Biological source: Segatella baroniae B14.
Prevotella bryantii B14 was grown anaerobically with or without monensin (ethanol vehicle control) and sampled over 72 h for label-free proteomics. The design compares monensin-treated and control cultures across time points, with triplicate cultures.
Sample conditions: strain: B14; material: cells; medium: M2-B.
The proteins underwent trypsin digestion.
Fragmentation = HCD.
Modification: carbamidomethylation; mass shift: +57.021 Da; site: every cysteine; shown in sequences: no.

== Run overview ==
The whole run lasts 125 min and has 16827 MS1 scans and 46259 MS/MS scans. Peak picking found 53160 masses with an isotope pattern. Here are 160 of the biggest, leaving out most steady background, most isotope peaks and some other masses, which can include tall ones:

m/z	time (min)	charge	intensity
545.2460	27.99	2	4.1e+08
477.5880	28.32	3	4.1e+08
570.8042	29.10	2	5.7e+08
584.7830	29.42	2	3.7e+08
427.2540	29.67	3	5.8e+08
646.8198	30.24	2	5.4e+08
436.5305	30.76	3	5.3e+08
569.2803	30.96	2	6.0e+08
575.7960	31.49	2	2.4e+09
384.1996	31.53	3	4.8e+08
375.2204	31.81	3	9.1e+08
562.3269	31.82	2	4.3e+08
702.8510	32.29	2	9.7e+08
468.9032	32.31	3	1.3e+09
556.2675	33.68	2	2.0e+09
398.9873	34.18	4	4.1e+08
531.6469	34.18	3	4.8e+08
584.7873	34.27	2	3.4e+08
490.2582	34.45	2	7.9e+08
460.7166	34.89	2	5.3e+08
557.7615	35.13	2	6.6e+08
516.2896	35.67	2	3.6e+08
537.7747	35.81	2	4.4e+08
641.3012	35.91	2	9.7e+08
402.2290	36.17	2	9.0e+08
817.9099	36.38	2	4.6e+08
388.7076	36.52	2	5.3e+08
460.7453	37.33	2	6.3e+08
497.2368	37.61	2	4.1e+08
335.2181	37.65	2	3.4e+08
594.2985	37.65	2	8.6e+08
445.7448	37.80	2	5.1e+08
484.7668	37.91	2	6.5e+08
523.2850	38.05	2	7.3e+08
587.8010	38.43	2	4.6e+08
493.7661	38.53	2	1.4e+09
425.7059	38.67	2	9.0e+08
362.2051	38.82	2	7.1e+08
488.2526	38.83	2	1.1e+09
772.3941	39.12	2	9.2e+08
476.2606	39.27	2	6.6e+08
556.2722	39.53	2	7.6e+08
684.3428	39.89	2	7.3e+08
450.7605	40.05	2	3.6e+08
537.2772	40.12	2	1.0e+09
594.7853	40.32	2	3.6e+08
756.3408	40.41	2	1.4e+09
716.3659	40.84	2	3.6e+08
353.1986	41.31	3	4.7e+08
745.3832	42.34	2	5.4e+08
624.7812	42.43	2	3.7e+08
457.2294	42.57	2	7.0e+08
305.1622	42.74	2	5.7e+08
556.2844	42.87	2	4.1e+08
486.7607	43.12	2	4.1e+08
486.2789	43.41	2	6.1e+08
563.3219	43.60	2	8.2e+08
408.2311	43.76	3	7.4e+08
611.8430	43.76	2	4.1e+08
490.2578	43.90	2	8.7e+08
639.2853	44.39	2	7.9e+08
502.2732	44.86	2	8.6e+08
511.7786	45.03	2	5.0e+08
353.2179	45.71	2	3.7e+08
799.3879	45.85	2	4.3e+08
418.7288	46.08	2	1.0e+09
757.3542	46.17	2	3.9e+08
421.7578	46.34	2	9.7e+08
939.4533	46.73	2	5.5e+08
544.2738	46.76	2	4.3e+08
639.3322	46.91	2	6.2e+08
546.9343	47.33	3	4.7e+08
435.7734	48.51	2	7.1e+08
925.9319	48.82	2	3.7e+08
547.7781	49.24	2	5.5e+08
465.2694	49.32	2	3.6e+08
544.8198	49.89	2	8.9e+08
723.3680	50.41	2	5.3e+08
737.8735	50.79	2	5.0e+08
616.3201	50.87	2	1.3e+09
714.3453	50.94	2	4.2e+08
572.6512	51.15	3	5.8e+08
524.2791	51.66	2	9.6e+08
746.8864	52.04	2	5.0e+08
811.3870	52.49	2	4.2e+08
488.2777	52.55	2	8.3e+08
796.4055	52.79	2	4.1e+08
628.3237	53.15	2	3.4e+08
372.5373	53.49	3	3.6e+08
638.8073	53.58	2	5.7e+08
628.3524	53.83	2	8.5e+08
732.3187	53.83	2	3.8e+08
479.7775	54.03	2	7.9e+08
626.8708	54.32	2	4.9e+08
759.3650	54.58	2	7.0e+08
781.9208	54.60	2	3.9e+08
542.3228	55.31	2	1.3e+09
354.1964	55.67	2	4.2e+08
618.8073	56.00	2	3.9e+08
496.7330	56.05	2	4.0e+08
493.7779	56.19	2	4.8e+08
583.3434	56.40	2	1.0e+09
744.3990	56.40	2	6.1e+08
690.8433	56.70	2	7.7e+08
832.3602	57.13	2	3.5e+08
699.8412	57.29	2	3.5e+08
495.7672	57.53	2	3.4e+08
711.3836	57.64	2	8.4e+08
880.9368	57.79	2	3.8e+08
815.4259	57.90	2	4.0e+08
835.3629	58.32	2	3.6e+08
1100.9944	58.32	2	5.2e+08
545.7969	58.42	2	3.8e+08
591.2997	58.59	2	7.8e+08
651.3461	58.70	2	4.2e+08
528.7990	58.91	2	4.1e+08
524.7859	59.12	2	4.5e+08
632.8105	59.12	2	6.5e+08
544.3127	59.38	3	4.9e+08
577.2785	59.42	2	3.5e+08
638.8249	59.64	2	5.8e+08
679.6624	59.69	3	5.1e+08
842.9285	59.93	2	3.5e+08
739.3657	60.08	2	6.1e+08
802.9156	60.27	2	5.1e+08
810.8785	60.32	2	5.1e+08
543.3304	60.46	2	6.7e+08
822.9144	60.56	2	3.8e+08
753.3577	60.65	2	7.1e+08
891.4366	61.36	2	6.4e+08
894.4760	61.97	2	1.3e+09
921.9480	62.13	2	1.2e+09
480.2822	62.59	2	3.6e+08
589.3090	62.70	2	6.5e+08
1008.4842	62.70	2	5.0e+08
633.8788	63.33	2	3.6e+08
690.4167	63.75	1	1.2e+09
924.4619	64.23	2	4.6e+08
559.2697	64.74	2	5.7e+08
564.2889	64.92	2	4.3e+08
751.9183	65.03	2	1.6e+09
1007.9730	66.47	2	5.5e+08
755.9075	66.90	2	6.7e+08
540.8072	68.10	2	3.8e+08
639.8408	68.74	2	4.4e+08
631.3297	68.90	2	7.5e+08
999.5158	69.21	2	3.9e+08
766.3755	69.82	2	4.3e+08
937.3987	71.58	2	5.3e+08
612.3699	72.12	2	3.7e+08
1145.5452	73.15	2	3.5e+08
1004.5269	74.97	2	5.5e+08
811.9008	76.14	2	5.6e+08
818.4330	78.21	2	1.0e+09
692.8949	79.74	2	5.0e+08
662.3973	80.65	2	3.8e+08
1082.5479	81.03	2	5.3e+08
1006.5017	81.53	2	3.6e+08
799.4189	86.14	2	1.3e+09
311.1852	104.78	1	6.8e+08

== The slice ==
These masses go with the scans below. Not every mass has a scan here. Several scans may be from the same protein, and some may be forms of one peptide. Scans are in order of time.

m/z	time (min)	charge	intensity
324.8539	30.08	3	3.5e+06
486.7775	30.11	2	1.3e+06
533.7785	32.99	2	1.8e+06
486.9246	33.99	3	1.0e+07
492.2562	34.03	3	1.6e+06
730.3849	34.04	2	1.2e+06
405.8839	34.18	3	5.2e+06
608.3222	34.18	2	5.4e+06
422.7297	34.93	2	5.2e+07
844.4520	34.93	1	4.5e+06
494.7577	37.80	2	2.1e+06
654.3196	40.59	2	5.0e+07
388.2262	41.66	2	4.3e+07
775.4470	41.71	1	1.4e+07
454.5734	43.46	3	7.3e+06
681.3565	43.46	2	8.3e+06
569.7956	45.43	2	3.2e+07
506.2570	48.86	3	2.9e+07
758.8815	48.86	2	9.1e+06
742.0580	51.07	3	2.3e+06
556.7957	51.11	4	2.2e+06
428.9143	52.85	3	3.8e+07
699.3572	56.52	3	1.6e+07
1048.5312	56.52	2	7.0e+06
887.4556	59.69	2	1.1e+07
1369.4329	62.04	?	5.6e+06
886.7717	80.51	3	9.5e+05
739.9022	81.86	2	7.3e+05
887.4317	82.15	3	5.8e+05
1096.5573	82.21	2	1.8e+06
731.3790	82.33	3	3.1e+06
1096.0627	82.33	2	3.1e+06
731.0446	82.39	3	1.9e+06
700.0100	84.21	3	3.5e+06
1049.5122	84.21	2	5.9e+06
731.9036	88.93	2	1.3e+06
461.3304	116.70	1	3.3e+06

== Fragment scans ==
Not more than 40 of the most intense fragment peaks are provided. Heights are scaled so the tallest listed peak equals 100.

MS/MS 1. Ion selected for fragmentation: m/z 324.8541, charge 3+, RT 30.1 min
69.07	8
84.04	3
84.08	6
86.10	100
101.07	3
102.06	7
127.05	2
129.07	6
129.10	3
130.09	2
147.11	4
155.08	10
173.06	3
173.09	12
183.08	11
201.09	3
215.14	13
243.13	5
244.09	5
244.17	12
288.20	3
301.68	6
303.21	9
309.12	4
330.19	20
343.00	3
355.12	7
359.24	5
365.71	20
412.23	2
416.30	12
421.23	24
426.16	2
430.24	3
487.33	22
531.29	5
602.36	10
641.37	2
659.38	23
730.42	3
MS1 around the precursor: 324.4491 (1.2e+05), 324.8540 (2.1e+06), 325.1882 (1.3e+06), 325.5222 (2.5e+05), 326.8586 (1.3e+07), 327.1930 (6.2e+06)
First choice: IEAGDAIRK
Confidence in the match: 99%
Explained peaks: y1 (147.11), y2 (303.21), y3 (416.30), y4 (487.33), y4(2+) (244.17), y5 (602.36), y5(2+) (301.68), y6 (659.38), y6(2+) (330.19), y7 (730.42), y7(2+) (365.71), y8(2+) (430.24), b2 (243.13), y1-H2O (129.10), y1-NH3 (130.09), y6-H2O (641.37), y8-H2O(2+) (421.23), a2 (215.14), AG-CO internal (101.07), AG internal (129.07), GD internal (173.06), EA-CO internal (173.09), EA-H2O internal (183.08), EA internal (201.09), AGD internal (244.09), Imm-E-H2O (84.04), Imm-K-NH3 (84.08), Imm-L/I (86.10), Imm-E (102.06)

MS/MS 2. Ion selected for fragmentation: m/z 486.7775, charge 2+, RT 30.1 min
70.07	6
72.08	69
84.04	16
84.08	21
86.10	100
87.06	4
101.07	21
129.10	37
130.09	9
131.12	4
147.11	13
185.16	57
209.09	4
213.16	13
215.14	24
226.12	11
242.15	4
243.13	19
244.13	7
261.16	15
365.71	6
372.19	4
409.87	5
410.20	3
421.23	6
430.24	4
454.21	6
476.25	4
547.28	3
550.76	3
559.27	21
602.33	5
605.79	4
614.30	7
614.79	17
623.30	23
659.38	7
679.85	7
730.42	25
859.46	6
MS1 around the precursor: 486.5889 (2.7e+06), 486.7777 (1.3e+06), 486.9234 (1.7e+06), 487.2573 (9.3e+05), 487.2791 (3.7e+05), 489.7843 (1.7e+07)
The same neutral mass as scan 1, at another charge and at about the same time. Recurring here: that scan's b2, y1, y6, y7, y7(2+) and y8(2+).
First choice: IEAGDAIRK
Confidence in the match: 98%
Explained peaks: y1 (147.11), y6 (659.38), y7 (730.42), y7(2+) (365.71), y8 (859.46), y8(2+) (430.24), b2 (243.13), y1-H2O (129.10), y1-NH3 (130.09), y8-H2O(2+) (421.23), a2 (215.14), Imm-E-H2O (84.04), Imm-K-NH3 (84.08), Imm-L/I (86.10)

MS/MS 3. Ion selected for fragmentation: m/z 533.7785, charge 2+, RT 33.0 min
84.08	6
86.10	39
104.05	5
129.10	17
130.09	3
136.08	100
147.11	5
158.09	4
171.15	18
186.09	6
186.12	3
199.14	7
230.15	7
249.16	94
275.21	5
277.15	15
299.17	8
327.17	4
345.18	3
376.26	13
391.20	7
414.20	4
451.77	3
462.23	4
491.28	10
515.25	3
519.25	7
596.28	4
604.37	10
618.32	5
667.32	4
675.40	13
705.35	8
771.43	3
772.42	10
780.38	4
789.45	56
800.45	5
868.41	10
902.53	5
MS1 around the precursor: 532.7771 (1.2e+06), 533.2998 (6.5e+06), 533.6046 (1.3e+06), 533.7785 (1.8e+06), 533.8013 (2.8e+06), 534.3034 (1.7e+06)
First choice: VVYSVGNNSK
Confidence in the match: 99%
Explained peaks: y1 (147.11), y4 (462.23), y5 (519.25), y6 (618.32), y7 (705.35), y8 (868.41), b2 (199.14), y1-H2O (129.10), y1-NH3 (130.09), a2 (171.15), Imm-K-NH3 (84.08), Imm-Y (136.08)
Probably mixed in: YINAIDTKK/2 at m/z 533.30, with y2 (275.21), b2 (277.15), y3 (376.26), b3 (391.20), y4 (491.28), y5 (604.37), y6 (675.40), y7 (789.45), y8 (902.53)

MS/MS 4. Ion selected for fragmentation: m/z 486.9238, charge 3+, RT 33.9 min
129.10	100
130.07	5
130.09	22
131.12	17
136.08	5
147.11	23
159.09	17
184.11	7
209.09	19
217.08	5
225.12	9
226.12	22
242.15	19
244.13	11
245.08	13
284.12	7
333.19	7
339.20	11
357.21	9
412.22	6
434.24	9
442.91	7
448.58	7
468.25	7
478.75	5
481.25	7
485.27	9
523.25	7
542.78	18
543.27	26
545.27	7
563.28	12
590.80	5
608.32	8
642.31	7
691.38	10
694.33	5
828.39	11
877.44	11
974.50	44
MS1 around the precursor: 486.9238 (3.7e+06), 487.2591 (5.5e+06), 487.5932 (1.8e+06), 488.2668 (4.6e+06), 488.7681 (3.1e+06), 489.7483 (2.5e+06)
First choice: DKLQPGEKETWK
Confidence in the match: 99%
Explained peaks: y1 (147.11), y2 (333.19), y3 (434.24), y4 (563.28), y5 (691.38), y7 (877.44), y8 (974.50), y10(2+) (608.32), y11(3+) (448.58), b2 (244.13), b3 (357.21), b4 (485.27), y1-H2O (129.10), y1-NH3 (130.09), y4-H2O (545.27), y8-H2O(2+) (478.75), y9-H2O(2+) (542.78), y9-NH3(2+) (543.27), b2-H2O (226.12), b3-H2O (339.20), b4-NH3 (468.25), p-NH3(3+) (481.25), LQ internal (242.15), PGE internal (284.12), PGEK internal (412.22), PGEKET internal (642.31), Imm-W (159.09)

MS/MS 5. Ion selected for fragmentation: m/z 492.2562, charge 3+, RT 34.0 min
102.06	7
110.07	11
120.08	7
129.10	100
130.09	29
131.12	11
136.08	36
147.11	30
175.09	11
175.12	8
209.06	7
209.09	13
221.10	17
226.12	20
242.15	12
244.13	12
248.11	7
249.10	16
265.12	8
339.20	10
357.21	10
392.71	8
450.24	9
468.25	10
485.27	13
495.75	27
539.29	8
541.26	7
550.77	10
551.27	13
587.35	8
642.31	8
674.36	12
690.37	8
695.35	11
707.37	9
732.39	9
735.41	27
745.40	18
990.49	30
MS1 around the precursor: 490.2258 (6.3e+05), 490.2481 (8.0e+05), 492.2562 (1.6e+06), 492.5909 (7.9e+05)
Against scan 4, the neutral mass is about 16.00 Da heavier. The peaks in common include that scan's b2, b3, b4 and y1. Shifted by that mass: that scan's y3 to 450.24, y5 to 707.37, y8 to 990.49.
First choice: DKLQPGEKETW(+15.99)K
Confidence in the match: 70%
Explained peaks: y1 (147.11), y3 (450.24), y5 (707.37), y8 (990.49), y8(2+) (495.75), b2 (244.13), b3 (357.21), b4 (485.27), y1-H2O (129.10), y1-NH3 (130.09), y9-H2O(2+) (550.77), y9-NH3(2+) (551.27), b2-H2O (226.12), b3-H2O (339.20), b4-NH3 (468.25), PGEKE internal (541.26), PGEKET internal (642.31), Imm-E (102.06)

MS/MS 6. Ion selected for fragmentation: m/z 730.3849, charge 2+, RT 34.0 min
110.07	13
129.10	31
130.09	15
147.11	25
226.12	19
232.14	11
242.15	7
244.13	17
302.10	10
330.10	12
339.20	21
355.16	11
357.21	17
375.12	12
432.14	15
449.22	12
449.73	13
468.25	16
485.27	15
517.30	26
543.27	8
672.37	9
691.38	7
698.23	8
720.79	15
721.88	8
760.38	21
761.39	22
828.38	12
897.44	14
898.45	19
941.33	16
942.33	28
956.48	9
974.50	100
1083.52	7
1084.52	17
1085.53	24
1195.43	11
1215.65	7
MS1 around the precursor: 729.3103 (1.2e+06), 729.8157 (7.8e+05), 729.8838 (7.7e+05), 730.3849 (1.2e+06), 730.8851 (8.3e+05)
First choice: DKLQPGEKETWK at M+1
Confidence in the match: 99%
Explained peaks: y1 (147.11), y5 (691.38), y8 (974.50), y10 (1215.65), y11(2+) (672.37), b2 (244.13), b3 (357.21), b4 (485.27), y1-H2O (129.10), y1-NH3 (130.09), y8-H2O (956.48), y9-NH3 (1085.53), y9-NH3(2+) (543.27), b2-H2O (226.12), b3-H2O (339.20), b4-NH3 (468.25), LQ internal (242.15)

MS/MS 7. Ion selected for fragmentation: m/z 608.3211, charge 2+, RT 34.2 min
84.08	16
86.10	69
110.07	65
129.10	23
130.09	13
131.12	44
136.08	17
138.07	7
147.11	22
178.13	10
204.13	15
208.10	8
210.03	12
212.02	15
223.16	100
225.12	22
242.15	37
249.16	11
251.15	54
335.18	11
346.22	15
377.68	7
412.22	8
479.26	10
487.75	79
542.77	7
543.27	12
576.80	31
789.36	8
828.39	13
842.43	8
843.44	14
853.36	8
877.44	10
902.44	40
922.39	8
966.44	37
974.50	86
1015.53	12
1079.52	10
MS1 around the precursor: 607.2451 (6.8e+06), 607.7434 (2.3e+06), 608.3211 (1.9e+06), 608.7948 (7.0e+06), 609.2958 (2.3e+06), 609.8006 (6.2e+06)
Against scan 4, the neutral mass is about 243.12 Da lighter. Shared peaks include scan 4's y1, y7 and y8. Shifted by that mass: that scan's b4 to 242.15 (b2 here).
First choice: LQPGEKETWK
Confidence in the match: 90%
Explained peaks: y1 (147.11), y7 (877.44), y8 (974.50), y8(2+) (487.75), b2 (242.15), y1-H2O (129.10), y1-NH3 (130.09), y9-H2O(2+) (542.77), y9-NH3(2+) (543.27), b2-NH3 (225.12), PGEK internal (412.22), Imm-K-NH3 (84.08), Imm-L/I (86.10)
Probably mixed in: HILDQM(+15.99)QMGK/2 at m/z 608.79, with y2 (204.13), b2 (251.15), y3 (335.18), b4 (479.26), y7 (853.36), y8 (966.44), y9 (1079.52)

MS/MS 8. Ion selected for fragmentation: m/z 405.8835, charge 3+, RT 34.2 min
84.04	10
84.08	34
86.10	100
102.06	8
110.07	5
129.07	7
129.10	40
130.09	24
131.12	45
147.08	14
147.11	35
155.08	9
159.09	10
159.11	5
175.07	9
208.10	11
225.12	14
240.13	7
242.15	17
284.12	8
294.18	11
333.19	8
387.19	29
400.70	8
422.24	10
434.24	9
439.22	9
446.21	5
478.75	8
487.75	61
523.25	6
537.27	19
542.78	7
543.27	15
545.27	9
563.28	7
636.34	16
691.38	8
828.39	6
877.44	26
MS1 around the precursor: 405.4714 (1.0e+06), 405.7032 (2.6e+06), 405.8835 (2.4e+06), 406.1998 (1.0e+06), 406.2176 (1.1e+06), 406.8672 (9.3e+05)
Same neutral mass as scan 7, at another charge and at about the same time. Recurring here: that scan's b2, y1, y7 and y8(2+).
First choice: LQPGEKETWK
Confidence in the match: 99%
Explained peaks: y1 (147.11), y2 (333.19), y3 (434.24), y4 (563.28), y5 (691.38), y7 (877.44), y7(2+) (439.22), y8(2+) (487.75), b2 (242.15), y1-H2O (129.10), y1-NH3 (130.09), y4-H2O (545.27), y8-H2O(2+) (478.75), y9-H2O(2+) (542.78), y9-NH3(2+) (543.27), b2-NH3 (225.12), b6-NH3 (636.34), PG internal (155.08), PGE internal (284.12), EKE internal (387.19), Imm-E-H2O (84.04), Imm-K-NH3 (84.08), Imm-L/I (86.10), Imm-E (102.06), Imm-W (159.09)

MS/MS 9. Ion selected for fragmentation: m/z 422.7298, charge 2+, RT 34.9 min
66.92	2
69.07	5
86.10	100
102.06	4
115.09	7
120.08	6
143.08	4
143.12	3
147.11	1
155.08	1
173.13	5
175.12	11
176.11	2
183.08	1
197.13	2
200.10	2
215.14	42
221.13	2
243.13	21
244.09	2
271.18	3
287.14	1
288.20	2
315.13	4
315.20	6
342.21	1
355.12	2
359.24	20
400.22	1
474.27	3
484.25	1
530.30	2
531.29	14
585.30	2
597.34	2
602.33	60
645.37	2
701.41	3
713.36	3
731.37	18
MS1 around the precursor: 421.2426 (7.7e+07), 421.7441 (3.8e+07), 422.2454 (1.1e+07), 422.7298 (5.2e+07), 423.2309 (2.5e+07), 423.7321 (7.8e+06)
Relative to scan 2, this peptide measures about 128.10 Da lighter. The peaks in common include scan 2's b2. Shifted by that mass: scan 2's y6 to 531.29 (y5 here), y7 to 602.33 (y6 here), y8 to 731.37 (y7 here).
First choice: IEAGDAIR
Confidence in the match: 99%
Explained peaks: y1 (175.12), y2 (288.20), y3 (359.24), y4 (474.27), y5 (531.29), y6 (602.33), y7 (731.37), b2 (243.13), y2-NH3 (271.18), y3-NH3 (342.21), y6-NH3 (585.30), y7-H2O (713.36), a2 (215.14), AGD internal (244.09), AGDA internal (315.13), Imm-L/I (86.10), Imm-E (102.06)

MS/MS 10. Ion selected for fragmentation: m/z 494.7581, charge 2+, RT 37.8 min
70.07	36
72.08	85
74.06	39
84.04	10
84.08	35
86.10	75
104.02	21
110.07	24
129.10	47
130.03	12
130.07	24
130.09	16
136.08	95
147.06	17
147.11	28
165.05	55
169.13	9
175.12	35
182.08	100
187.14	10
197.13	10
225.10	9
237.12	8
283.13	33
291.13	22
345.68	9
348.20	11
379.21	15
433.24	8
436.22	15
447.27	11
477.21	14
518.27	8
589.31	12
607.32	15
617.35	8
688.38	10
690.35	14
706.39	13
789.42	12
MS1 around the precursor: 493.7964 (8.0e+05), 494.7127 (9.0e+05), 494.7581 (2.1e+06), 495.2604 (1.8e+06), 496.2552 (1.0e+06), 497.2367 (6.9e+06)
First choice: VPIHSTATY
Confidence in the match: 98%
Explained peaks: y1 (182.08), y2 (283.13), b2 (197.13), b4 (447.27), b7 (706.39), y8-H2O(2+) (436.22), b7-H2O (688.38), b8-H2O (789.42), a2 (169.13), HS internal (225.10), PIH internal (348.20), PIHSTA internal (607.32), Imm-P (70.07), Imm-V (72.08), Imm-T (74.06), Imm-L/I (86.10), Imm-H (110.07), Imm-Y (136.08)

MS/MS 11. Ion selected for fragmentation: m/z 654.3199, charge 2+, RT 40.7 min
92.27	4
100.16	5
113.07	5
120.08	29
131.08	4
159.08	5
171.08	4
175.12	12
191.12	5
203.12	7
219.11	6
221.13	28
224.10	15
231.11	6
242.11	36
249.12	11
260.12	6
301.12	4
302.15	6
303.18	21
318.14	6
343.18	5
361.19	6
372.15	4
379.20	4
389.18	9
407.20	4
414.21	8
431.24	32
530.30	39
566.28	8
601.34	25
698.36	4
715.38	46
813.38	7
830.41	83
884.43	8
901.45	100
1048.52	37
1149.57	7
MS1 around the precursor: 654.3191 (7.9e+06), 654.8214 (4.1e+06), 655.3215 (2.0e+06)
First choice: ASTFADNAVQGAR
Confidence in the match: 99%
Explained peaks: y1 (175.12), y3 (303.18), y4 (431.24), y5 (530.30), y6 (601.34), y7 (715.38), y8 (830.41), y9 (901.45), y10 (1048.52), y11 (1149.57), b2 (159.08), b3 (260.12), y4-NH3 (414.21), y7-NH3 (698.36), y8-NH3 (813.38), y9-NH3 (884.43), y11-H2O(2+) (566.28), b3-H2O (242.11), b4-H2O (389.18), a2 (131.08), FA-CO internal (191.12), FA internal (219.11), TF-CO internal (221.13), TF-H2O internal (231.11), TF internal (249.12), ADN internal (301.12), ADNA internal (372.15), Imm-F (120.08)

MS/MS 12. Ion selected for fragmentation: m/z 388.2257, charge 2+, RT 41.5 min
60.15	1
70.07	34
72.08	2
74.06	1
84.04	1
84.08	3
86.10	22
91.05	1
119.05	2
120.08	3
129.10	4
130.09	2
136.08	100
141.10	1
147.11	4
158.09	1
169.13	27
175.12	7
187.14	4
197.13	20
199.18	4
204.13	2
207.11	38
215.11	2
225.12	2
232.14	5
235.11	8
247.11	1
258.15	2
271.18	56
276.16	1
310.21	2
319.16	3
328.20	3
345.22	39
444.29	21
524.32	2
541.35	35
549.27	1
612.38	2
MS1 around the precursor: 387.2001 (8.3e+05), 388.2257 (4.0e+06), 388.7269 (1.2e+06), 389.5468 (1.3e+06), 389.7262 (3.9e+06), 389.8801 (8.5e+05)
First choice: YAPVLGR
Confidence in the match: 99%
Explained peaks: y1 (175.12), y2 (232.14), y3 (345.22), y4 (444.29), y5 (541.35), y5(2+) (271.18), y6 (612.38), b2 (235.11), y1-NH3 (158.09), y2-NH3 (215.11), y3-NH3 (328.20), y5-NH3 (524.32), a2 (207.11), PV-CO internal (169.13), PV internal (197.13), PVL internal (310.21), Imm-P (70.07), Imm-V (72.08), Imm-L/I (86.10), Imm-Y (136.08)

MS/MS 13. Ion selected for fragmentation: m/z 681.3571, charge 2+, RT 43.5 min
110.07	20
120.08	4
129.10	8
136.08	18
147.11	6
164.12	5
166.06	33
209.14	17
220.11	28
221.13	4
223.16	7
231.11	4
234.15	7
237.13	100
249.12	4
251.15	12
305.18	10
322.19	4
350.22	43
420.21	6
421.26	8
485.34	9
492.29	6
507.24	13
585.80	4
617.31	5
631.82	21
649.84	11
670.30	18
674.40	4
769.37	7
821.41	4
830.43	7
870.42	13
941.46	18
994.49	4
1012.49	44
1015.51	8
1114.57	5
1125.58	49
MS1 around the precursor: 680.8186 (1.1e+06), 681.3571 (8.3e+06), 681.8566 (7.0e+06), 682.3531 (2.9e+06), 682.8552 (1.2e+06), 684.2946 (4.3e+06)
First choice: VHLAATVYSDASK
Confidence in the match: 99%
Explained peaks: y1 (147.11), y2 (234.15), y3 (305.18), y4 (420.21), y5 (507.24), y6 (670.30), y7 (769.37), y8 (870.42), y9 (941.46), y10 (1012.49), y11 (1125.58), y12(2+) (631.82), b2 (237.13), b3 (350.22), b4 (421.26), b5 (492.29), y1-H2O (129.10), y10-H2O (994.49), b7-H2O (674.40), a2 (209.14), HL-CO internal (223.16), HL internal (251.15), HLA internal (322.19), Imm-H (110.07), Imm-Y (136.08)

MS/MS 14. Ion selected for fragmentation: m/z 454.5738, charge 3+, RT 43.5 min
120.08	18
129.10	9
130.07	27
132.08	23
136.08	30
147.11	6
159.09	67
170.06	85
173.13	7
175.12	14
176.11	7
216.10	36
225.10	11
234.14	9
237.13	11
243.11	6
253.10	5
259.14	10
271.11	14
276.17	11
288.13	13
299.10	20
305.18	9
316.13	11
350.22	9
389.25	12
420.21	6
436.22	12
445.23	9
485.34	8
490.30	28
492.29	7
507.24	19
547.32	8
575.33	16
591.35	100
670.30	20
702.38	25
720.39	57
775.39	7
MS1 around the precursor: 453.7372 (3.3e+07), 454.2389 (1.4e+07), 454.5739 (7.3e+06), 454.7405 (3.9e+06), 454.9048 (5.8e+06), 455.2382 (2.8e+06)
The same neutral mass as scan 13, in a different charge state and at about the same time. Recurring here: scan 13's b3, b5, y1, y2, y3, y4, y5 and y6.
First choice: VHLAATVYSDASK
Confidence in the match: 99%
Explained peaks: y1 (147.11), y2 (234.14), y3 (305.18), y4 (420.21), y5 (507.24), y6 (670.30), b2 (237.13), b3 (350.22), b5 (492.29), y1-H2O (129.10), b6-H2O (575.33), Imm-Y (136.08)
Probably mixed in: WETTITR/2 at m/z 453.74, with y1 (175.12), y2 (276.17), b2 (316.13), y3 (389.25), y4 (490.30), y5 (591.35), y6 (720.39)

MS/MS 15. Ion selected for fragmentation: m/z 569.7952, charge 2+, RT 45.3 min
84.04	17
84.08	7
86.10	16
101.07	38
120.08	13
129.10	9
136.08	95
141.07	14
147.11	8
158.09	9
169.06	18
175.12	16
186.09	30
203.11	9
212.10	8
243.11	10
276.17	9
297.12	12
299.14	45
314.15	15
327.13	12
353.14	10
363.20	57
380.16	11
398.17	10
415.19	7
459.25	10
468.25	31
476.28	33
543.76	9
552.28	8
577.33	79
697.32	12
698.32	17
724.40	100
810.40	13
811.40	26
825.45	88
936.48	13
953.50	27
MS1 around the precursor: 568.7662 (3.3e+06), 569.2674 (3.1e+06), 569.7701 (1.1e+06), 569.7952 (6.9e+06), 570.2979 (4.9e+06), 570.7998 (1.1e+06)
First choice: ANQTFTISTR
Confidence in the match: 99%
Explained peaks: y1 (175.12), y2 (276.17), y3 (363.20), y4 (476.28), y5 (577.33), y6 (724.40), y7 (825.45), y8 (953.50), b2 (186.09), b3 (314.15), b4 (415.19), y8-NH3 (936.48), y8-H2O(2+) (468.25), b2-NH3 (169.06), b3-NH3 (297.12), b4-NH3 (398.17), a2 (158.09), NQ internal (243.11), Imm-Q-NH3 (84.04), Imm-L/I (86.10), Imm-Q (101.07), Imm-F (120.08)

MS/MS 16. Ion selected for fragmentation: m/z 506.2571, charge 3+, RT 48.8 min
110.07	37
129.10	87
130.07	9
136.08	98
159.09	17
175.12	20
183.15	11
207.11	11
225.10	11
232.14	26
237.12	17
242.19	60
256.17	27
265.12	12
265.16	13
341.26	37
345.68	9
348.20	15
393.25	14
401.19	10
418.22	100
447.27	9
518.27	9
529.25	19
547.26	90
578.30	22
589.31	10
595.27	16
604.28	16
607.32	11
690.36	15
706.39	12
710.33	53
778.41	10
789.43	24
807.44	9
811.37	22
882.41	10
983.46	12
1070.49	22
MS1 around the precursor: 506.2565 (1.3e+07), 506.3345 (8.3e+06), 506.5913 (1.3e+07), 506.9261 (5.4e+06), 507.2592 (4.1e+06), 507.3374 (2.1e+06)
Against scan 10, this peptide measures about 528.25 Da heavier. The peaks in common include scan 10's b4 and b7. Shifted by that mass: scan 10's y1 to 710.33 (y5 here), y2 to 811.37 (y6 here).
First choice: VPIHSTATYEWGR
Confidence in the match: 99%
Explained peaks: y1 (175.12), y2 (232.14), y3 (418.22), y4 (547.26), y5 (710.33), y6 (811.37), y7 (882.41), y8 (983.46), y9 (1070.49), y10(2+) (604.28), b4 (447.27), b7 (706.39), b8 (807.44), y3-NH3 (401.19), y4-H2O (529.25), y10-H2O(2+) (595.27), b8-H2O (789.43), HS internal (225.10), TY-CO internal (237.12), TY internal (265.12), PIH internal (348.20), PIHSTA internal (607.32), Imm-H (110.07), Imm-Y (136.08), Imm-W (159.09)

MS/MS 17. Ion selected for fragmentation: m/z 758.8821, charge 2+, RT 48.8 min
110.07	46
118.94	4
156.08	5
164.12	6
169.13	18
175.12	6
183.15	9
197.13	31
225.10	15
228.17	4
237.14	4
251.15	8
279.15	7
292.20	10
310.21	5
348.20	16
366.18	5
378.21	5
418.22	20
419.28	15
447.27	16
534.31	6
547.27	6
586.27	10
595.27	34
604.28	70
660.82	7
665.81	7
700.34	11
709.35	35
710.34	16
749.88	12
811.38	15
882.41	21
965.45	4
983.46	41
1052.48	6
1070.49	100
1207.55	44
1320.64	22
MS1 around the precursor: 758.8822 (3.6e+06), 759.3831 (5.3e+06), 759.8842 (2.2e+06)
The same neutral mass as scan 16, at another charge and at about the same time. Shared peaks include scan 16's y1, y3, y4, y6, y7, y8, y9 and y10(2+).
First choice: VPIHSTATYEWGR
Confidence in the match: 99%
Explained peaks: y1 (175.12), y3 (418.22), y4 (547.27), y6 (811.38), y7 (882.41), y8 (983.46), y9 (1070.49), y10 (1207.55), y10(2+) (604.28), y11 (1320.64), y11(2+) (660.82), y12(2+) (709.35), b2 (197.13), b3 (310.21), b4 (447.27), b5 (534.31), y8-H2O (965.45), y9-H2O (1052.48), y10-H2O(2+) (595.27), y12-H2O(2+) (700.34), b3-H2O (292.20), a2 (169.13), a4 (419.28), p-H2O(2+) (749.88), HS internal (225.10), IH internal (251.15), PIH internal (348.20), Imm-H (110.07)

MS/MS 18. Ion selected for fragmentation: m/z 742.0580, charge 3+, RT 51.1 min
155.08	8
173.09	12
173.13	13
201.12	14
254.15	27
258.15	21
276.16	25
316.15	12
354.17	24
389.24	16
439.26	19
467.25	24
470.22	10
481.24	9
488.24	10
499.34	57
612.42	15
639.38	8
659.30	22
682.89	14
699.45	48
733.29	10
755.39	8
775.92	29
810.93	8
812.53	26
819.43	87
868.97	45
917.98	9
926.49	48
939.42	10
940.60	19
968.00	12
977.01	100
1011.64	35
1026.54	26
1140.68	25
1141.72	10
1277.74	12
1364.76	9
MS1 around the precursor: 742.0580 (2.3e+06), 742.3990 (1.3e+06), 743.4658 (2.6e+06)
First choice: ATVTDVSGESHEAQISLPVRK
Confidence in the match: 99%
Explained peaks: y4 (499.34), y5 (612.42), y6 (699.45), y7 (812.53), y8 (940.60), y9 (1011.64), y10 (1140.68), y11 (1277.74), y11(2+) (639.38), y12 (1364.76), y12(2+) (682.89), y14(2+) (775.92), y15(2+) (819.43), y16(2+) (868.97), y17(2+) (926.49), y18(2+) (977.01), y19(2+) (1026.54), b2 (173.09), b5 (488.24), y15-NH3(2+) (810.93), y17-NH3(2+) (917.98), y18-H2O(2+) (968.00), b2-H2O (155.08), b3-H2O (254.15), b5-H2O (470.22), TV-CO internal (173.13), TV internal (201.12), VTD internal (316.15)

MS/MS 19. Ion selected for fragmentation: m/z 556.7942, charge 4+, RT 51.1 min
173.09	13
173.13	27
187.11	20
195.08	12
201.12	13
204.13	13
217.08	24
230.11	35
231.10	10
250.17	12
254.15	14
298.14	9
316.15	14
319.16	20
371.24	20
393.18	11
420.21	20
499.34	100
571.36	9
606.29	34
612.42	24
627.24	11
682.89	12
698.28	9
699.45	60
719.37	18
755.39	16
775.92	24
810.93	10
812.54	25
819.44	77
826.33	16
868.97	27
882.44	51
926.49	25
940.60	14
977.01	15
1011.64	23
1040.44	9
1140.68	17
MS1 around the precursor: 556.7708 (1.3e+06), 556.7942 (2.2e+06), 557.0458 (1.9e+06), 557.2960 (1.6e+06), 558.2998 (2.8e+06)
Same neutral mass as scan 18, in a different charge state and at about the same time. The peaks in common include that scan's y9, y10, y12(2+), y14(2+), y15(2+), y16(2+), y17(2+) and y18(2+).
First choice: ATVTDVSGESHEAQISLPVRK
Confidence in the match: 99%
Explained peaks: y4 (499.34), y4(2+) (250.17), y5 (612.42), y6 (699.45), y7 (812.54), y8 (940.60), y9 (1011.64), y10 (1140.68), y12(2+) (682.89), y14(2+) (775.92), y15(2+) (819.44), y16(2+) (868.97), y17(2+) (926.49), y18(2+) (977.01), b2 (173.09), y15-NH3(2+) (810.93), b3-H2O (254.15), TV-CO internal (173.13), VS internal (187.11), TV internal (201.12), TD internal (217.08), VTD-H2O internal (298.14), VTD internal (316.15)

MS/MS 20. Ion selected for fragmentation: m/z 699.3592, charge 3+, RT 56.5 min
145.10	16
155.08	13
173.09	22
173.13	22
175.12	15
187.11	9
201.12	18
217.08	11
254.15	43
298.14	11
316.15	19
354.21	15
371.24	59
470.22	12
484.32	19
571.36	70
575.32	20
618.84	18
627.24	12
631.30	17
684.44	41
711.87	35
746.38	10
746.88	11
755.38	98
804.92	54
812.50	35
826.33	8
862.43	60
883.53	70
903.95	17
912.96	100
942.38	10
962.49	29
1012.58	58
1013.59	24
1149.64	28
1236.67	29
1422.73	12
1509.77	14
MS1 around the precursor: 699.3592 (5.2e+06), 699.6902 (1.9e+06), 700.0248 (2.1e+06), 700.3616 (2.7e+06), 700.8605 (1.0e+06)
Against scan 19, this peptide measures about 128.09 Da lighter. Recurring here: that scan's b2. Shifted by that mass: scan 19's y4 to 371.24 (y3 here), y5 to 484.32 (y4 here), y6 to 571.36 (y5 here), y7 to 684.44 (y6 here), y8 to 812.50 (y7 here).
First choice: ATVTDVSGESHEAQISLPVR
Confidence in the match: 99%
Explained peaks: y1 (175.12), y3 (371.24), y4 (484.32), y5 (571.36), y6 (684.44), y7 (812.50), y8 (883.53), y9 (1012.58), y10 (1149.64), y10(2+) (575.32), y11 (1236.67), y11(2+) (618.84), y13 (1422.73), y13(2+) (711.87), y14 (1509.77), y14(2+) (755.38), y15(2+) (804.92), y16(2+) (862.43), y17(2+) (912.96), y18(2+) (962.49), b2 (173.09), y3-NH3 (354.21), y14-H2O(2+) (746.38), y14-NH3(2+) (746.88), y17-H2O(2+) (903.95), b2-H2O (155.08), b3-H2O (254.15), b5-H2O (470.22), a2 (145.10), TV-CO internal (173.13), VS internal (187.11), TV internal (201.12), TD internal (217.08), VTD-H2O internal (298.14), VTD internal (316.15)

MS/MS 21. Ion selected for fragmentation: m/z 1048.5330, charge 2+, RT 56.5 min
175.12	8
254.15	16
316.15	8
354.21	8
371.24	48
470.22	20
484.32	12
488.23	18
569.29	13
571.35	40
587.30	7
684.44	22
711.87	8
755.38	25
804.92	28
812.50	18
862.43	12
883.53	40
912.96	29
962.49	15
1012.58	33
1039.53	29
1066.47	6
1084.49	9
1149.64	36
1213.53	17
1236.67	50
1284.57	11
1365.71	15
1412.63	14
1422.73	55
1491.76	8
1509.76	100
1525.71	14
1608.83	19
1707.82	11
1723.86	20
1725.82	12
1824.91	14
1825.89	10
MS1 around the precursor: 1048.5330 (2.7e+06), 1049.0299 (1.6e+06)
The same neutral mass as scan 20, in a different charge state and at about the same time. Shared peaks include scan 20's y13, y13(2+), y14, y14(2+), y15(2+), y16(2+), y17(2+) and y18(2+).
First choice: ATVTDVSGESHEAQISLPVR
Confidence in the match: 99%
Explained peaks: y1 (175.12), y3 (371.24), y4 (484.32), y5 (571.35), y6 (684.44), y7 (812.50), y8 (883.53), y9 (1012.58), y10 (1149.64), y11 (1236.67), y12 (1365.71), y13 (1422.73), y13(2+) (711.87), y14 (1509.76), y14(2+) (755.38), y15 (1608.83), y15(2+) (804.92), y16 (1723.86), y16(2+) (862.43), y17 (1824.91), y17(2+) (912.96), y18(2+) (962.49), b5 (488.23), b6 (587.30), b11 (1084.49), b12 (1213.53), b13 (1284.57), b14 (1412.63), b15 (1525.71), b17 (1725.82), y3-NH3 (354.21), y14-H2O (1491.76), b3-H2O (254.15), b5-H2O (470.22), b6-H2O (569.29), b11-H2O (1066.47), b17-H2O (1707.82), p-H2O(2+) (1039.53), VTD internal (316.15)

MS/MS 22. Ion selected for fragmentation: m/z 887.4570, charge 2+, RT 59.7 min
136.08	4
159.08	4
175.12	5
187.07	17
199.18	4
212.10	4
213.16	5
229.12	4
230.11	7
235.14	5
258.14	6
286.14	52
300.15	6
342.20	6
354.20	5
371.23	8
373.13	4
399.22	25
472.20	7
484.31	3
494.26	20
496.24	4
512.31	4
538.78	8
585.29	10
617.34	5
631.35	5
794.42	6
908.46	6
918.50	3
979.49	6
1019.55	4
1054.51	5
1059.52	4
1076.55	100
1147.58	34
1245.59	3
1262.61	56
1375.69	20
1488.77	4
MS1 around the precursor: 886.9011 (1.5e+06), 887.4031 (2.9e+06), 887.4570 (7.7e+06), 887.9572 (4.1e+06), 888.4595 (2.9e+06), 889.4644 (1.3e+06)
First choice: GEVLIDAPANYNTQIR
Confidence in the match: 99%
Explained peaks: y1 (175.12), y5 (631.35), y6 (794.42), y7 (908.46), y8 (979.49), y9 (1076.55), y9(2+) (538.78), y10 (1147.58), y11 (1262.61), y12 (1375.69), y13 (1488.77), b2 (187.07), b3 (286.14), b4 (399.22), b5 (512.31), y9-NH3 (1059.52), y11-NH3 (1245.59), a2 (159.08), a3 (258.14), a4 (371.23), a5 (484.31), TQ-H2O internal (212.10), VL internal (213.16), EV internal (229.12), TQ internal (230.11), IDA internal (300.15), EVL internal (342.20), Imm-Y (136.08)

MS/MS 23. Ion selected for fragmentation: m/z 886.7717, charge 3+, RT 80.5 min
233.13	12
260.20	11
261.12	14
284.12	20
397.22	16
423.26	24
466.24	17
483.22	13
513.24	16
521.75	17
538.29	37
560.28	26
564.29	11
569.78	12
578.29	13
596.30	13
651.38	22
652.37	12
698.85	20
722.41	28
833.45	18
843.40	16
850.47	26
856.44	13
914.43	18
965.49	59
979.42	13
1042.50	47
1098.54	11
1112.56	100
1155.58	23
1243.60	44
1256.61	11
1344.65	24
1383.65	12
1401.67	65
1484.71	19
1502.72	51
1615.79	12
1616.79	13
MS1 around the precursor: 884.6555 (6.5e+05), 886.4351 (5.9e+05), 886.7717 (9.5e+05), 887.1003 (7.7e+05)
First choice: YPNGKPADAQLTGTMFDQALDYLK at M+1
Confidence in the match: 99%
Explained peaks: y2 (260.20), y3 (423.26), y4 (538.29), y5 (651.38), y6 (722.41), y7 (850.47), y8 (965.49), y9 (1112.56), y10 (1243.60), y11 (1344.65), y12 (1401.67), y13 (1502.72), y14 (1615.79), b2 (261.12), b5 (560.28), b8 (843.40), b9 (914.43), b10 (1042.50), b10(2+) (521.75), b11 (1155.58), b11(2+) (578.29), b12 (1256.61), y7-NH3 (833.45), y12-H2O (1383.65), y13-H2O (1484.71), b10-NH3(2+) (513.24), b11-NH3(2+) (569.78), b14-H2O(2+) (698.85), a2 (233.13), PAD internal (284.12), PNGK internal (397.22), PADAQ internal (483.22), y14+i (1616.79)

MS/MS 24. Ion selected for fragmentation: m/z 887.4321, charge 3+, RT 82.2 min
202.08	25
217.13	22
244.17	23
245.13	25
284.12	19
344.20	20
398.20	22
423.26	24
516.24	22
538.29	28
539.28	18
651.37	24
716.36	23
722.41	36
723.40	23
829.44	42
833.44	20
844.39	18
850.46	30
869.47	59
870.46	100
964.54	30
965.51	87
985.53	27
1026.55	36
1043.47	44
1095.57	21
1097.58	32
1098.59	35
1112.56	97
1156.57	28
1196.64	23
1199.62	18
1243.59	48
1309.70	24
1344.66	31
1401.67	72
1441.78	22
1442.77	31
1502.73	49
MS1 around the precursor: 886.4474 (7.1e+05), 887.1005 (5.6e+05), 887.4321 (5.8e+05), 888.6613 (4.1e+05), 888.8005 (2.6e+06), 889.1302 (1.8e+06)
First choice: YPN(+0.98)GKPADAQLTGTMFDQALDYLK at M+2
Confidence in the match: 90%
Explained peaks: y3 (423.26), y4 (538.29), y5 (651.37), y6 (722.41), y7 (850.46), y8 (965.51), y9 (1112.56), y10 (1243.59), y11 (1344.66), y12 (1401.67), y13 (1502.73), b8 (844.39), b10 (1043.47), b11 (1156.57), y7-NH3 (833.44), PAD internal (284.12), PN(+0.98)GK internal (398.20)

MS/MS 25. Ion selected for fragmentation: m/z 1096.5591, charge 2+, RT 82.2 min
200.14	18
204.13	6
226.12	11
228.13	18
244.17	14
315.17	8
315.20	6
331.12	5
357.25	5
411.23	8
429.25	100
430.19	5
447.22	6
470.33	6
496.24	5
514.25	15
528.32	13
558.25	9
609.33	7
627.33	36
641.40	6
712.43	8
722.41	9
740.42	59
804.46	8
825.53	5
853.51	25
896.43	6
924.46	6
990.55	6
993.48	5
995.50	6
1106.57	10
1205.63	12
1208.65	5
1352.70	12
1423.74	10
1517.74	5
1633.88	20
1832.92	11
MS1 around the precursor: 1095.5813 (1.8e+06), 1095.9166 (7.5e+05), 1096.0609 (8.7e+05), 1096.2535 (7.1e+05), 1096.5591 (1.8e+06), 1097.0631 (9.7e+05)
First choice: NLSDQPIAGSAFWYLVPQGK at M+1
Confidence in the match: 99%
Explained peaks: y2 (204.13), y4 (429.25), y5 (528.32), y6 (641.40), y7 (804.46), y8 (990.55), y10 (1208.65), y12 (1352.70), y13 (1423.74), y15 (1633.88), b2 (228.13), b3 (315.17), b4 (430.19), b5 (558.25), y4-H2O (411.23), a2 (200.14), QP internal (226.12), SDQ internal (331.12)

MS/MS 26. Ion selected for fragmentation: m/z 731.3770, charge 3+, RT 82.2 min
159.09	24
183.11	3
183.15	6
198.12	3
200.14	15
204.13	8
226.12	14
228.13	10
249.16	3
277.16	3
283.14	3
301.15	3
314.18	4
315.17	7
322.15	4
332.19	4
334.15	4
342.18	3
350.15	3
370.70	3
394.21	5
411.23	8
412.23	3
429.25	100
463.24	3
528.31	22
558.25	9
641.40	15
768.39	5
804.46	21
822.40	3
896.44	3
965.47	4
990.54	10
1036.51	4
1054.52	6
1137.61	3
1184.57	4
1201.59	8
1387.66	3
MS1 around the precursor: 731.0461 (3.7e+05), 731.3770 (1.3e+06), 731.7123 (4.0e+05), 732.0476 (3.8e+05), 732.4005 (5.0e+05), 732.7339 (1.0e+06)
First choice: NLSDQPIAGSAFWYLVPQGK at M+1
Confidence in the match: 99%
Explained peaks: y2 (204.13), y3 (332.19), y4 (429.25), y5 (528.31), y6 (641.40), y7 (804.46), y8 (990.54), y9 (1137.61), b2 (228.13), b3 (315.17), b5 (558.25), b7 (768.39), b9 (896.44), b11 (1054.52), b12 (1201.59), b13 (1387.66), y3-H2O (314.18), y4-H2O (411.23), b8-NH3 (822.40), b10-H2O (965.47), b11-H2O (1036.51), a2 (200.14), QP-CO internal (198.12), QP internal (226.12), YL-CO internal (249.16), YL internal (277.16), PQG internal (283.14), WY-CO internal (322.15), FW internal (334.15), WY internal (350.15), WYL internal (463.24), Imm-W (159.09)

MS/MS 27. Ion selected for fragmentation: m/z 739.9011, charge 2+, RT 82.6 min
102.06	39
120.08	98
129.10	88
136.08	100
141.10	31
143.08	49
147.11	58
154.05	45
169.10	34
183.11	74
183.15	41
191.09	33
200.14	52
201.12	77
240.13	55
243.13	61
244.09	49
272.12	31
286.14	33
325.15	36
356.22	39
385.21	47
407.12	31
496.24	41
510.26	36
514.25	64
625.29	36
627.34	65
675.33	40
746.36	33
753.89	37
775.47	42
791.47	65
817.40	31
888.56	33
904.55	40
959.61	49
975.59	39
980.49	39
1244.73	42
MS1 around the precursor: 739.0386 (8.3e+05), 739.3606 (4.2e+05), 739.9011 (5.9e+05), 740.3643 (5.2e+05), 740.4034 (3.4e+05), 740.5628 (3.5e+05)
First choice: SM(+15.99)GDLAILTLAMVK
Confidence in the match: 85%
Explained peaks: y1 (147.11), y7 (775.47), y8 (888.56), y12 (1244.73), b4 (407.12), y1-H2O (129.10)

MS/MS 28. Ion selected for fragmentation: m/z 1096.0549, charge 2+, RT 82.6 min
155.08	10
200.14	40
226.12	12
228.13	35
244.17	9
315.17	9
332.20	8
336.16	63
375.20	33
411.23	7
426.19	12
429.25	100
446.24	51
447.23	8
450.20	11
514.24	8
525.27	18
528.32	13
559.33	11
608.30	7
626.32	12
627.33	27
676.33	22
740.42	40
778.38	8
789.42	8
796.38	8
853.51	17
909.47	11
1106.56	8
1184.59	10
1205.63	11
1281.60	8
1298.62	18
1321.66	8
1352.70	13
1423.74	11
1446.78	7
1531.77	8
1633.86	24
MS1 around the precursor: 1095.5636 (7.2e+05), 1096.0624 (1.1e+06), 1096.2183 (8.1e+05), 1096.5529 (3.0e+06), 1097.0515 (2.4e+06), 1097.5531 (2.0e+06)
First choice: NLSDQPIAGSAFWYLVPQGK
Confidence in the match: 90%
Explained peaks: y3 (332.20), y4 (429.25), y5 (528.32), y12 (1352.70), y13 (1423.74), b2 (228.13), b3 (315.17), y4-H2O (411.23), a2 (200.14)

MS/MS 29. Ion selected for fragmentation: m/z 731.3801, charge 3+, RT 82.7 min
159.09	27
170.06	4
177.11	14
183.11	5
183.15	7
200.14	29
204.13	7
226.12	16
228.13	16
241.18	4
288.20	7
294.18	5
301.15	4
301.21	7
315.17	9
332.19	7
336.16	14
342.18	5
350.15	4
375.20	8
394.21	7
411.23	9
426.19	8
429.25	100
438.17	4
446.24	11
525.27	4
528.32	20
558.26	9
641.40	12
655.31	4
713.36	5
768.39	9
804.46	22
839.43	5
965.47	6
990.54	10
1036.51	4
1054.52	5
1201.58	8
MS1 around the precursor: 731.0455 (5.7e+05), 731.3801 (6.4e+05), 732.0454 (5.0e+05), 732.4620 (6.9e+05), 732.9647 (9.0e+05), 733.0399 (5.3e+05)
First choice: NLSDQPIAGSAFWYLVPQGK at M+1
Confidence in the match: 99%
Explained peaks: y2 (204.13), y3 (332.19), y4 (429.25), y5 (528.32), y6 (641.40), y7 (804.46), y8 (990.54), b2 (228.13), b3 (315.17), b5 (558.26), b6 (655.31), b7 (768.39), b8 (839.43), b11 (1054.52), b12 (1201.58), y4-H2O (411.23), b10-H2O (965.47), b11-H2O (1036.51), a2 (200.14), QP internal (226.12), WY internal (350.15), Imm-W (159.09)

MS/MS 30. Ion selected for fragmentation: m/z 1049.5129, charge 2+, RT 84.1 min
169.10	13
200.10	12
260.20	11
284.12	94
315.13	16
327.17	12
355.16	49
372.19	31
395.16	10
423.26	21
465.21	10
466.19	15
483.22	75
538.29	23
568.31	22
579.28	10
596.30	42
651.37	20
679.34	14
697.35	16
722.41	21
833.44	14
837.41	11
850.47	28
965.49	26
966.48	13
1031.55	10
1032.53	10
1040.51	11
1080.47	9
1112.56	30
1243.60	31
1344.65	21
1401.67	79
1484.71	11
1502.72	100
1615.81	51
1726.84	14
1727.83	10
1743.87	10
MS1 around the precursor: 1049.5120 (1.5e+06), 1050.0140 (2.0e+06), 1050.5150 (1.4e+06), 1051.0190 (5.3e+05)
First choice: PADAQLTGTMFDQALDYLK
Confidence in the match: 99%
Explained peaks: y2 (260.20), y3 (423.26), y4 (538.29), y5 (651.37), y6 (722.41), y7 (850.47), y8 (965.49), y9 (1112.56), y10 (1243.60), y11 (1344.65), y12 (1401.67), y13 (1502.72), y14 (1615.81), y15 (1743.87), b2 (169.10), b3 (284.12), b4 (355.16), b5 (483.22), b6 (596.30), b7 (697.35), y7-NH3 (833.44), y13-H2O (1484.71), y15-NH3 (1726.84), b5-H2O (465.21), b5-NH3 (466.19), b6-NH3 (579.28), b7-H2O (679.34), b9-H2O (837.41), a4 (327.17), a6 (568.31), p-H2O(2+) (1040.51), AQ internal (200.10), DAQ internal (315.13)

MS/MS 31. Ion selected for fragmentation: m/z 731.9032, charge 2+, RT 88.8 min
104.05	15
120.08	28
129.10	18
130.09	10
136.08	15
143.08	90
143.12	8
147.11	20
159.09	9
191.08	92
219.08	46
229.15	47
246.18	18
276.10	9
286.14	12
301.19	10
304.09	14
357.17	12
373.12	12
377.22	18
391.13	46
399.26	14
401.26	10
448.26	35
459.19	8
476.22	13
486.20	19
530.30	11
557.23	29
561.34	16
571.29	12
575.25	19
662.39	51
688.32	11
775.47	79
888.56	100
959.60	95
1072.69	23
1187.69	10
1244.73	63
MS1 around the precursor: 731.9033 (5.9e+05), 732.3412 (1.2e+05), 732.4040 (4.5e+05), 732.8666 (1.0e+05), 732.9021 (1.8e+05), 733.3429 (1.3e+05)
Against scan 27, the neutral mass is about 16.00 Da lighter. The peaks in common include scan 27's y1, y7, y8 and y12. Shifted by that mass: scan 27's b4 to 391.13.
First choice: SMGDLAILTLAMVK
Confidence in the match: 99%
Explained peaks: y1 (147.11), y2 (246.18), y3 (377.22), y4 (448.26), y5 (561.34), y6 (662.39), y7 (775.47), y8 (888.56), y9 (959.60), y10 (1072.69), y12 (1244.73), b2 (219.08), b3 (276.10), b4 (391.13), b6 (575.25), y1-H2O (129.10), y1-NH3 (130.09), y2-NH3 (229.15), b4-H2O (373.12), b5-H2O (486.20), b6-H2O (557.23), a2 (191.08), GDL internal (286.14), MGD internal (304.09), GDLA internal (357.17), AILT internal (399.26), Imm-M (104.05)

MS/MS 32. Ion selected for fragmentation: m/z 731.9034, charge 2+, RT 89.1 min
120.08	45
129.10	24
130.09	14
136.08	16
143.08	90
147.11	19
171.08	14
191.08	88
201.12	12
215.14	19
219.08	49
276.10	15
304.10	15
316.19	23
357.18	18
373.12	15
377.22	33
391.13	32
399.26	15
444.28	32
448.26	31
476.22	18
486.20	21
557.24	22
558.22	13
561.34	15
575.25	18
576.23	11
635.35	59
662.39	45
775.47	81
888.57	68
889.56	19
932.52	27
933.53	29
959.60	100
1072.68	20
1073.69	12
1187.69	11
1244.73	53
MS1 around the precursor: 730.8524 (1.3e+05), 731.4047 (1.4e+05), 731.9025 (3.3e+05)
Same precursor as scan 31 and at about the same time. Shared peaks include scan 31's y4, y5, y6, y7, y8, y9, y10 and y12.
First choice: SMGDLAILTLAMVK
Confidence in the match: 99%
Explained peaks: y1 (147.11), y3 (377.22), y4 (448.26), y5 (561.34), y6 (662.39), y7 (775.47), y8 (888.57), y9 (959.60), y10 (1072.68), y11 (1187.69), y12 (1244.73), b2 (219.08), b3 (276.10), b4 (391.13), b6 (575.25), y1-H2O (129.10), y1-NH3 (130.09), b4-H2O (373.12), b5-H2O (486.20), b6-H2O (557.24), a2 (191.08), LT internal (215.14), MGD internal (304.10), GDLA internal (357.18)

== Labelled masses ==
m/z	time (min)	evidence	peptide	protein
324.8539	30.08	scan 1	IEAGDAIRK	Alpha-2-macroglobulin family N-region (D8DVA9)
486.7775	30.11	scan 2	IEAGDAIRK	Alpha-2-macroglobulin family N-region (D8DVA9)
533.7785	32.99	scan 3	VVYSVGNNSK	Alpha-2-macroglobulin family N-region (D8DVA9)
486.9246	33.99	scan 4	DKLQPGEKETWK	Alpha-2-macroglobulin family N-region (D8DVA9)
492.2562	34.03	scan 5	DKLQPGEKETW(+15.99)K (uncertain)	Alpha-2-macroglobulin family N-region (D8DVA9), if the peptide is right
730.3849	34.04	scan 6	DKLQPGEKETWK at M+1	Alpha-2-macroglobulin family N-region (D8DVA9)
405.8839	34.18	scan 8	LQPGEKETWK	Alpha-2-macroglobulin family N-region (D8DVA9)
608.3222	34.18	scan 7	LQPGEKETWK	Alpha-2-macroglobulin family N-region (D8DVA9)
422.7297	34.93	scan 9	IEAGDAIR	Alpha-2-macroglobulin family N-region (D8DVA9)
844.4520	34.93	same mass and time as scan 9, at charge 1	IEAGDAIR	Alpha-2-macroglobulin family N-region (D8DVA9)
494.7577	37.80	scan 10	VPIHSTATY	Alpha-2-macroglobulin family N-region (D8DVA9)
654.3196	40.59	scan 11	ASTFADNAVQGAR	Alpha-2-macroglobulin family N-region (D8DVA9)
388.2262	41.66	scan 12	YAPVLGR	Alpha-2-macroglobulin family N-region (D8DVA9)
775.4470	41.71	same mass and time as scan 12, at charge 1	YAPVLGR	Alpha-2-macroglobulin family N-region (D8DVA9)
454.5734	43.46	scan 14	VHLAATVYSDASK	Alpha-2-macroglobulin family N-region (D8DVA9)
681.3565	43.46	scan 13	VHLAATVYSDASK	Alpha-2-macroglobulin family N-region (D8DVA9)
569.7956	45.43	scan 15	ANQTFTISTR	Alpha-2-macroglobulin family N-region (D8DVA9)
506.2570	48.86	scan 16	VPIHSTATYEWGR	Alpha-2-macroglobulin family N-region (D8DVA9)
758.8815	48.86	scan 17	VPIHSTATYEWGR	Alpha-2-macroglobulin family N-region (D8DVA9)
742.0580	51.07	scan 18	ATVTDVSGESHEAQISLPVRK	Alpha-2-macroglobulin family N-region (D8DVA9)
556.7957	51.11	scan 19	ATVTDVSGESHEAQISLPVRK	Alpha-2-macroglobulin family N-region (D8DVA9)
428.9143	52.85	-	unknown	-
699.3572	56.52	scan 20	ATVTDVSGESHEAQISLPVR	Alpha-2-macroglobulin family N-region (D8DVA9)
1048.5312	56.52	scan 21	ATVTDVSGESHEAQISLPVR	Alpha-2-macroglobulin family N-region (D8DVA9)
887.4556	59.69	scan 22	GEVLIDAPANYNTQIR	Alpha-2-macroglobulin family N-region (D8DVA9)
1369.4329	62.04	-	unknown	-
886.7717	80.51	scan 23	YPNGKPADAQLTGTMFDQALDYLK at M+1	Alpha-2-macroglobulin family N-region (D8DVA9)
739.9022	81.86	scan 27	SM(+15.99)GDLAILTLAMVK	Alpha-2-macroglobulin family N-region (D8DVA9)
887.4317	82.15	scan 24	YPN(+0.98)GKPADAQLTGTMFDQALDYLK at M+2	Alpha-2-macroglobulin family N-region (D8DVA9)
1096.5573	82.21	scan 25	NLSDQPIAGSAFWYLVPQGK at M+1	Alpha-2-macroglobulin family N-region (D8DVA9)
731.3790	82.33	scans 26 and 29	NLSDQPIAGSAFWYLVPQGK at M+1	Alpha-2-macroglobulin family N-region (D8DVA9)
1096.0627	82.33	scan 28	NLSDQPIAGSAFWYLVPQGK	Alpha-2-macroglobulin family N-region (D8DVA9)
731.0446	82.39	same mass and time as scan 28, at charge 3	NLSDQPIAGSAFWYLVPQGK	Alpha-2-macroglobulin family N-region (D8DVA9)
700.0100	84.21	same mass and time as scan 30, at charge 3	PADAQLTGTMFDQALDYLK	Alpha-2-macroglobulin family N-region (D8DVA9)
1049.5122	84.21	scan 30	PADAQLTGTMFDQALDYLK	Alpha-2-macroglobulin family N-region (D8DVA9)
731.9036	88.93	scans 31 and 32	SMGDLAILTLAMVK	Alpha-2-macroglobulin family N-region (D8DVA9)
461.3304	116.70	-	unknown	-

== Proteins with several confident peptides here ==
- Scans 1, 2, 3, 4, 6, 7, 8, 9, 10, 11, 12, 13, 14, 15, 16, 17, 18, 19, 20, 21, 22, 23, 24, 25, 26, 27, 28, 29, 30, 31 and 32: 18 peptides of Alpha-2-macroglobulin family N-region (PBR_0909, D8DVA9, Segatella baroniae). These scans cover residues 414-436, 481-493, 614-636, 651-663, 669-689, 718-737, 741-749, 752-761, 862-875, 905-916 and 921-944 of its 1899 residues. Scan 5 may belong here too.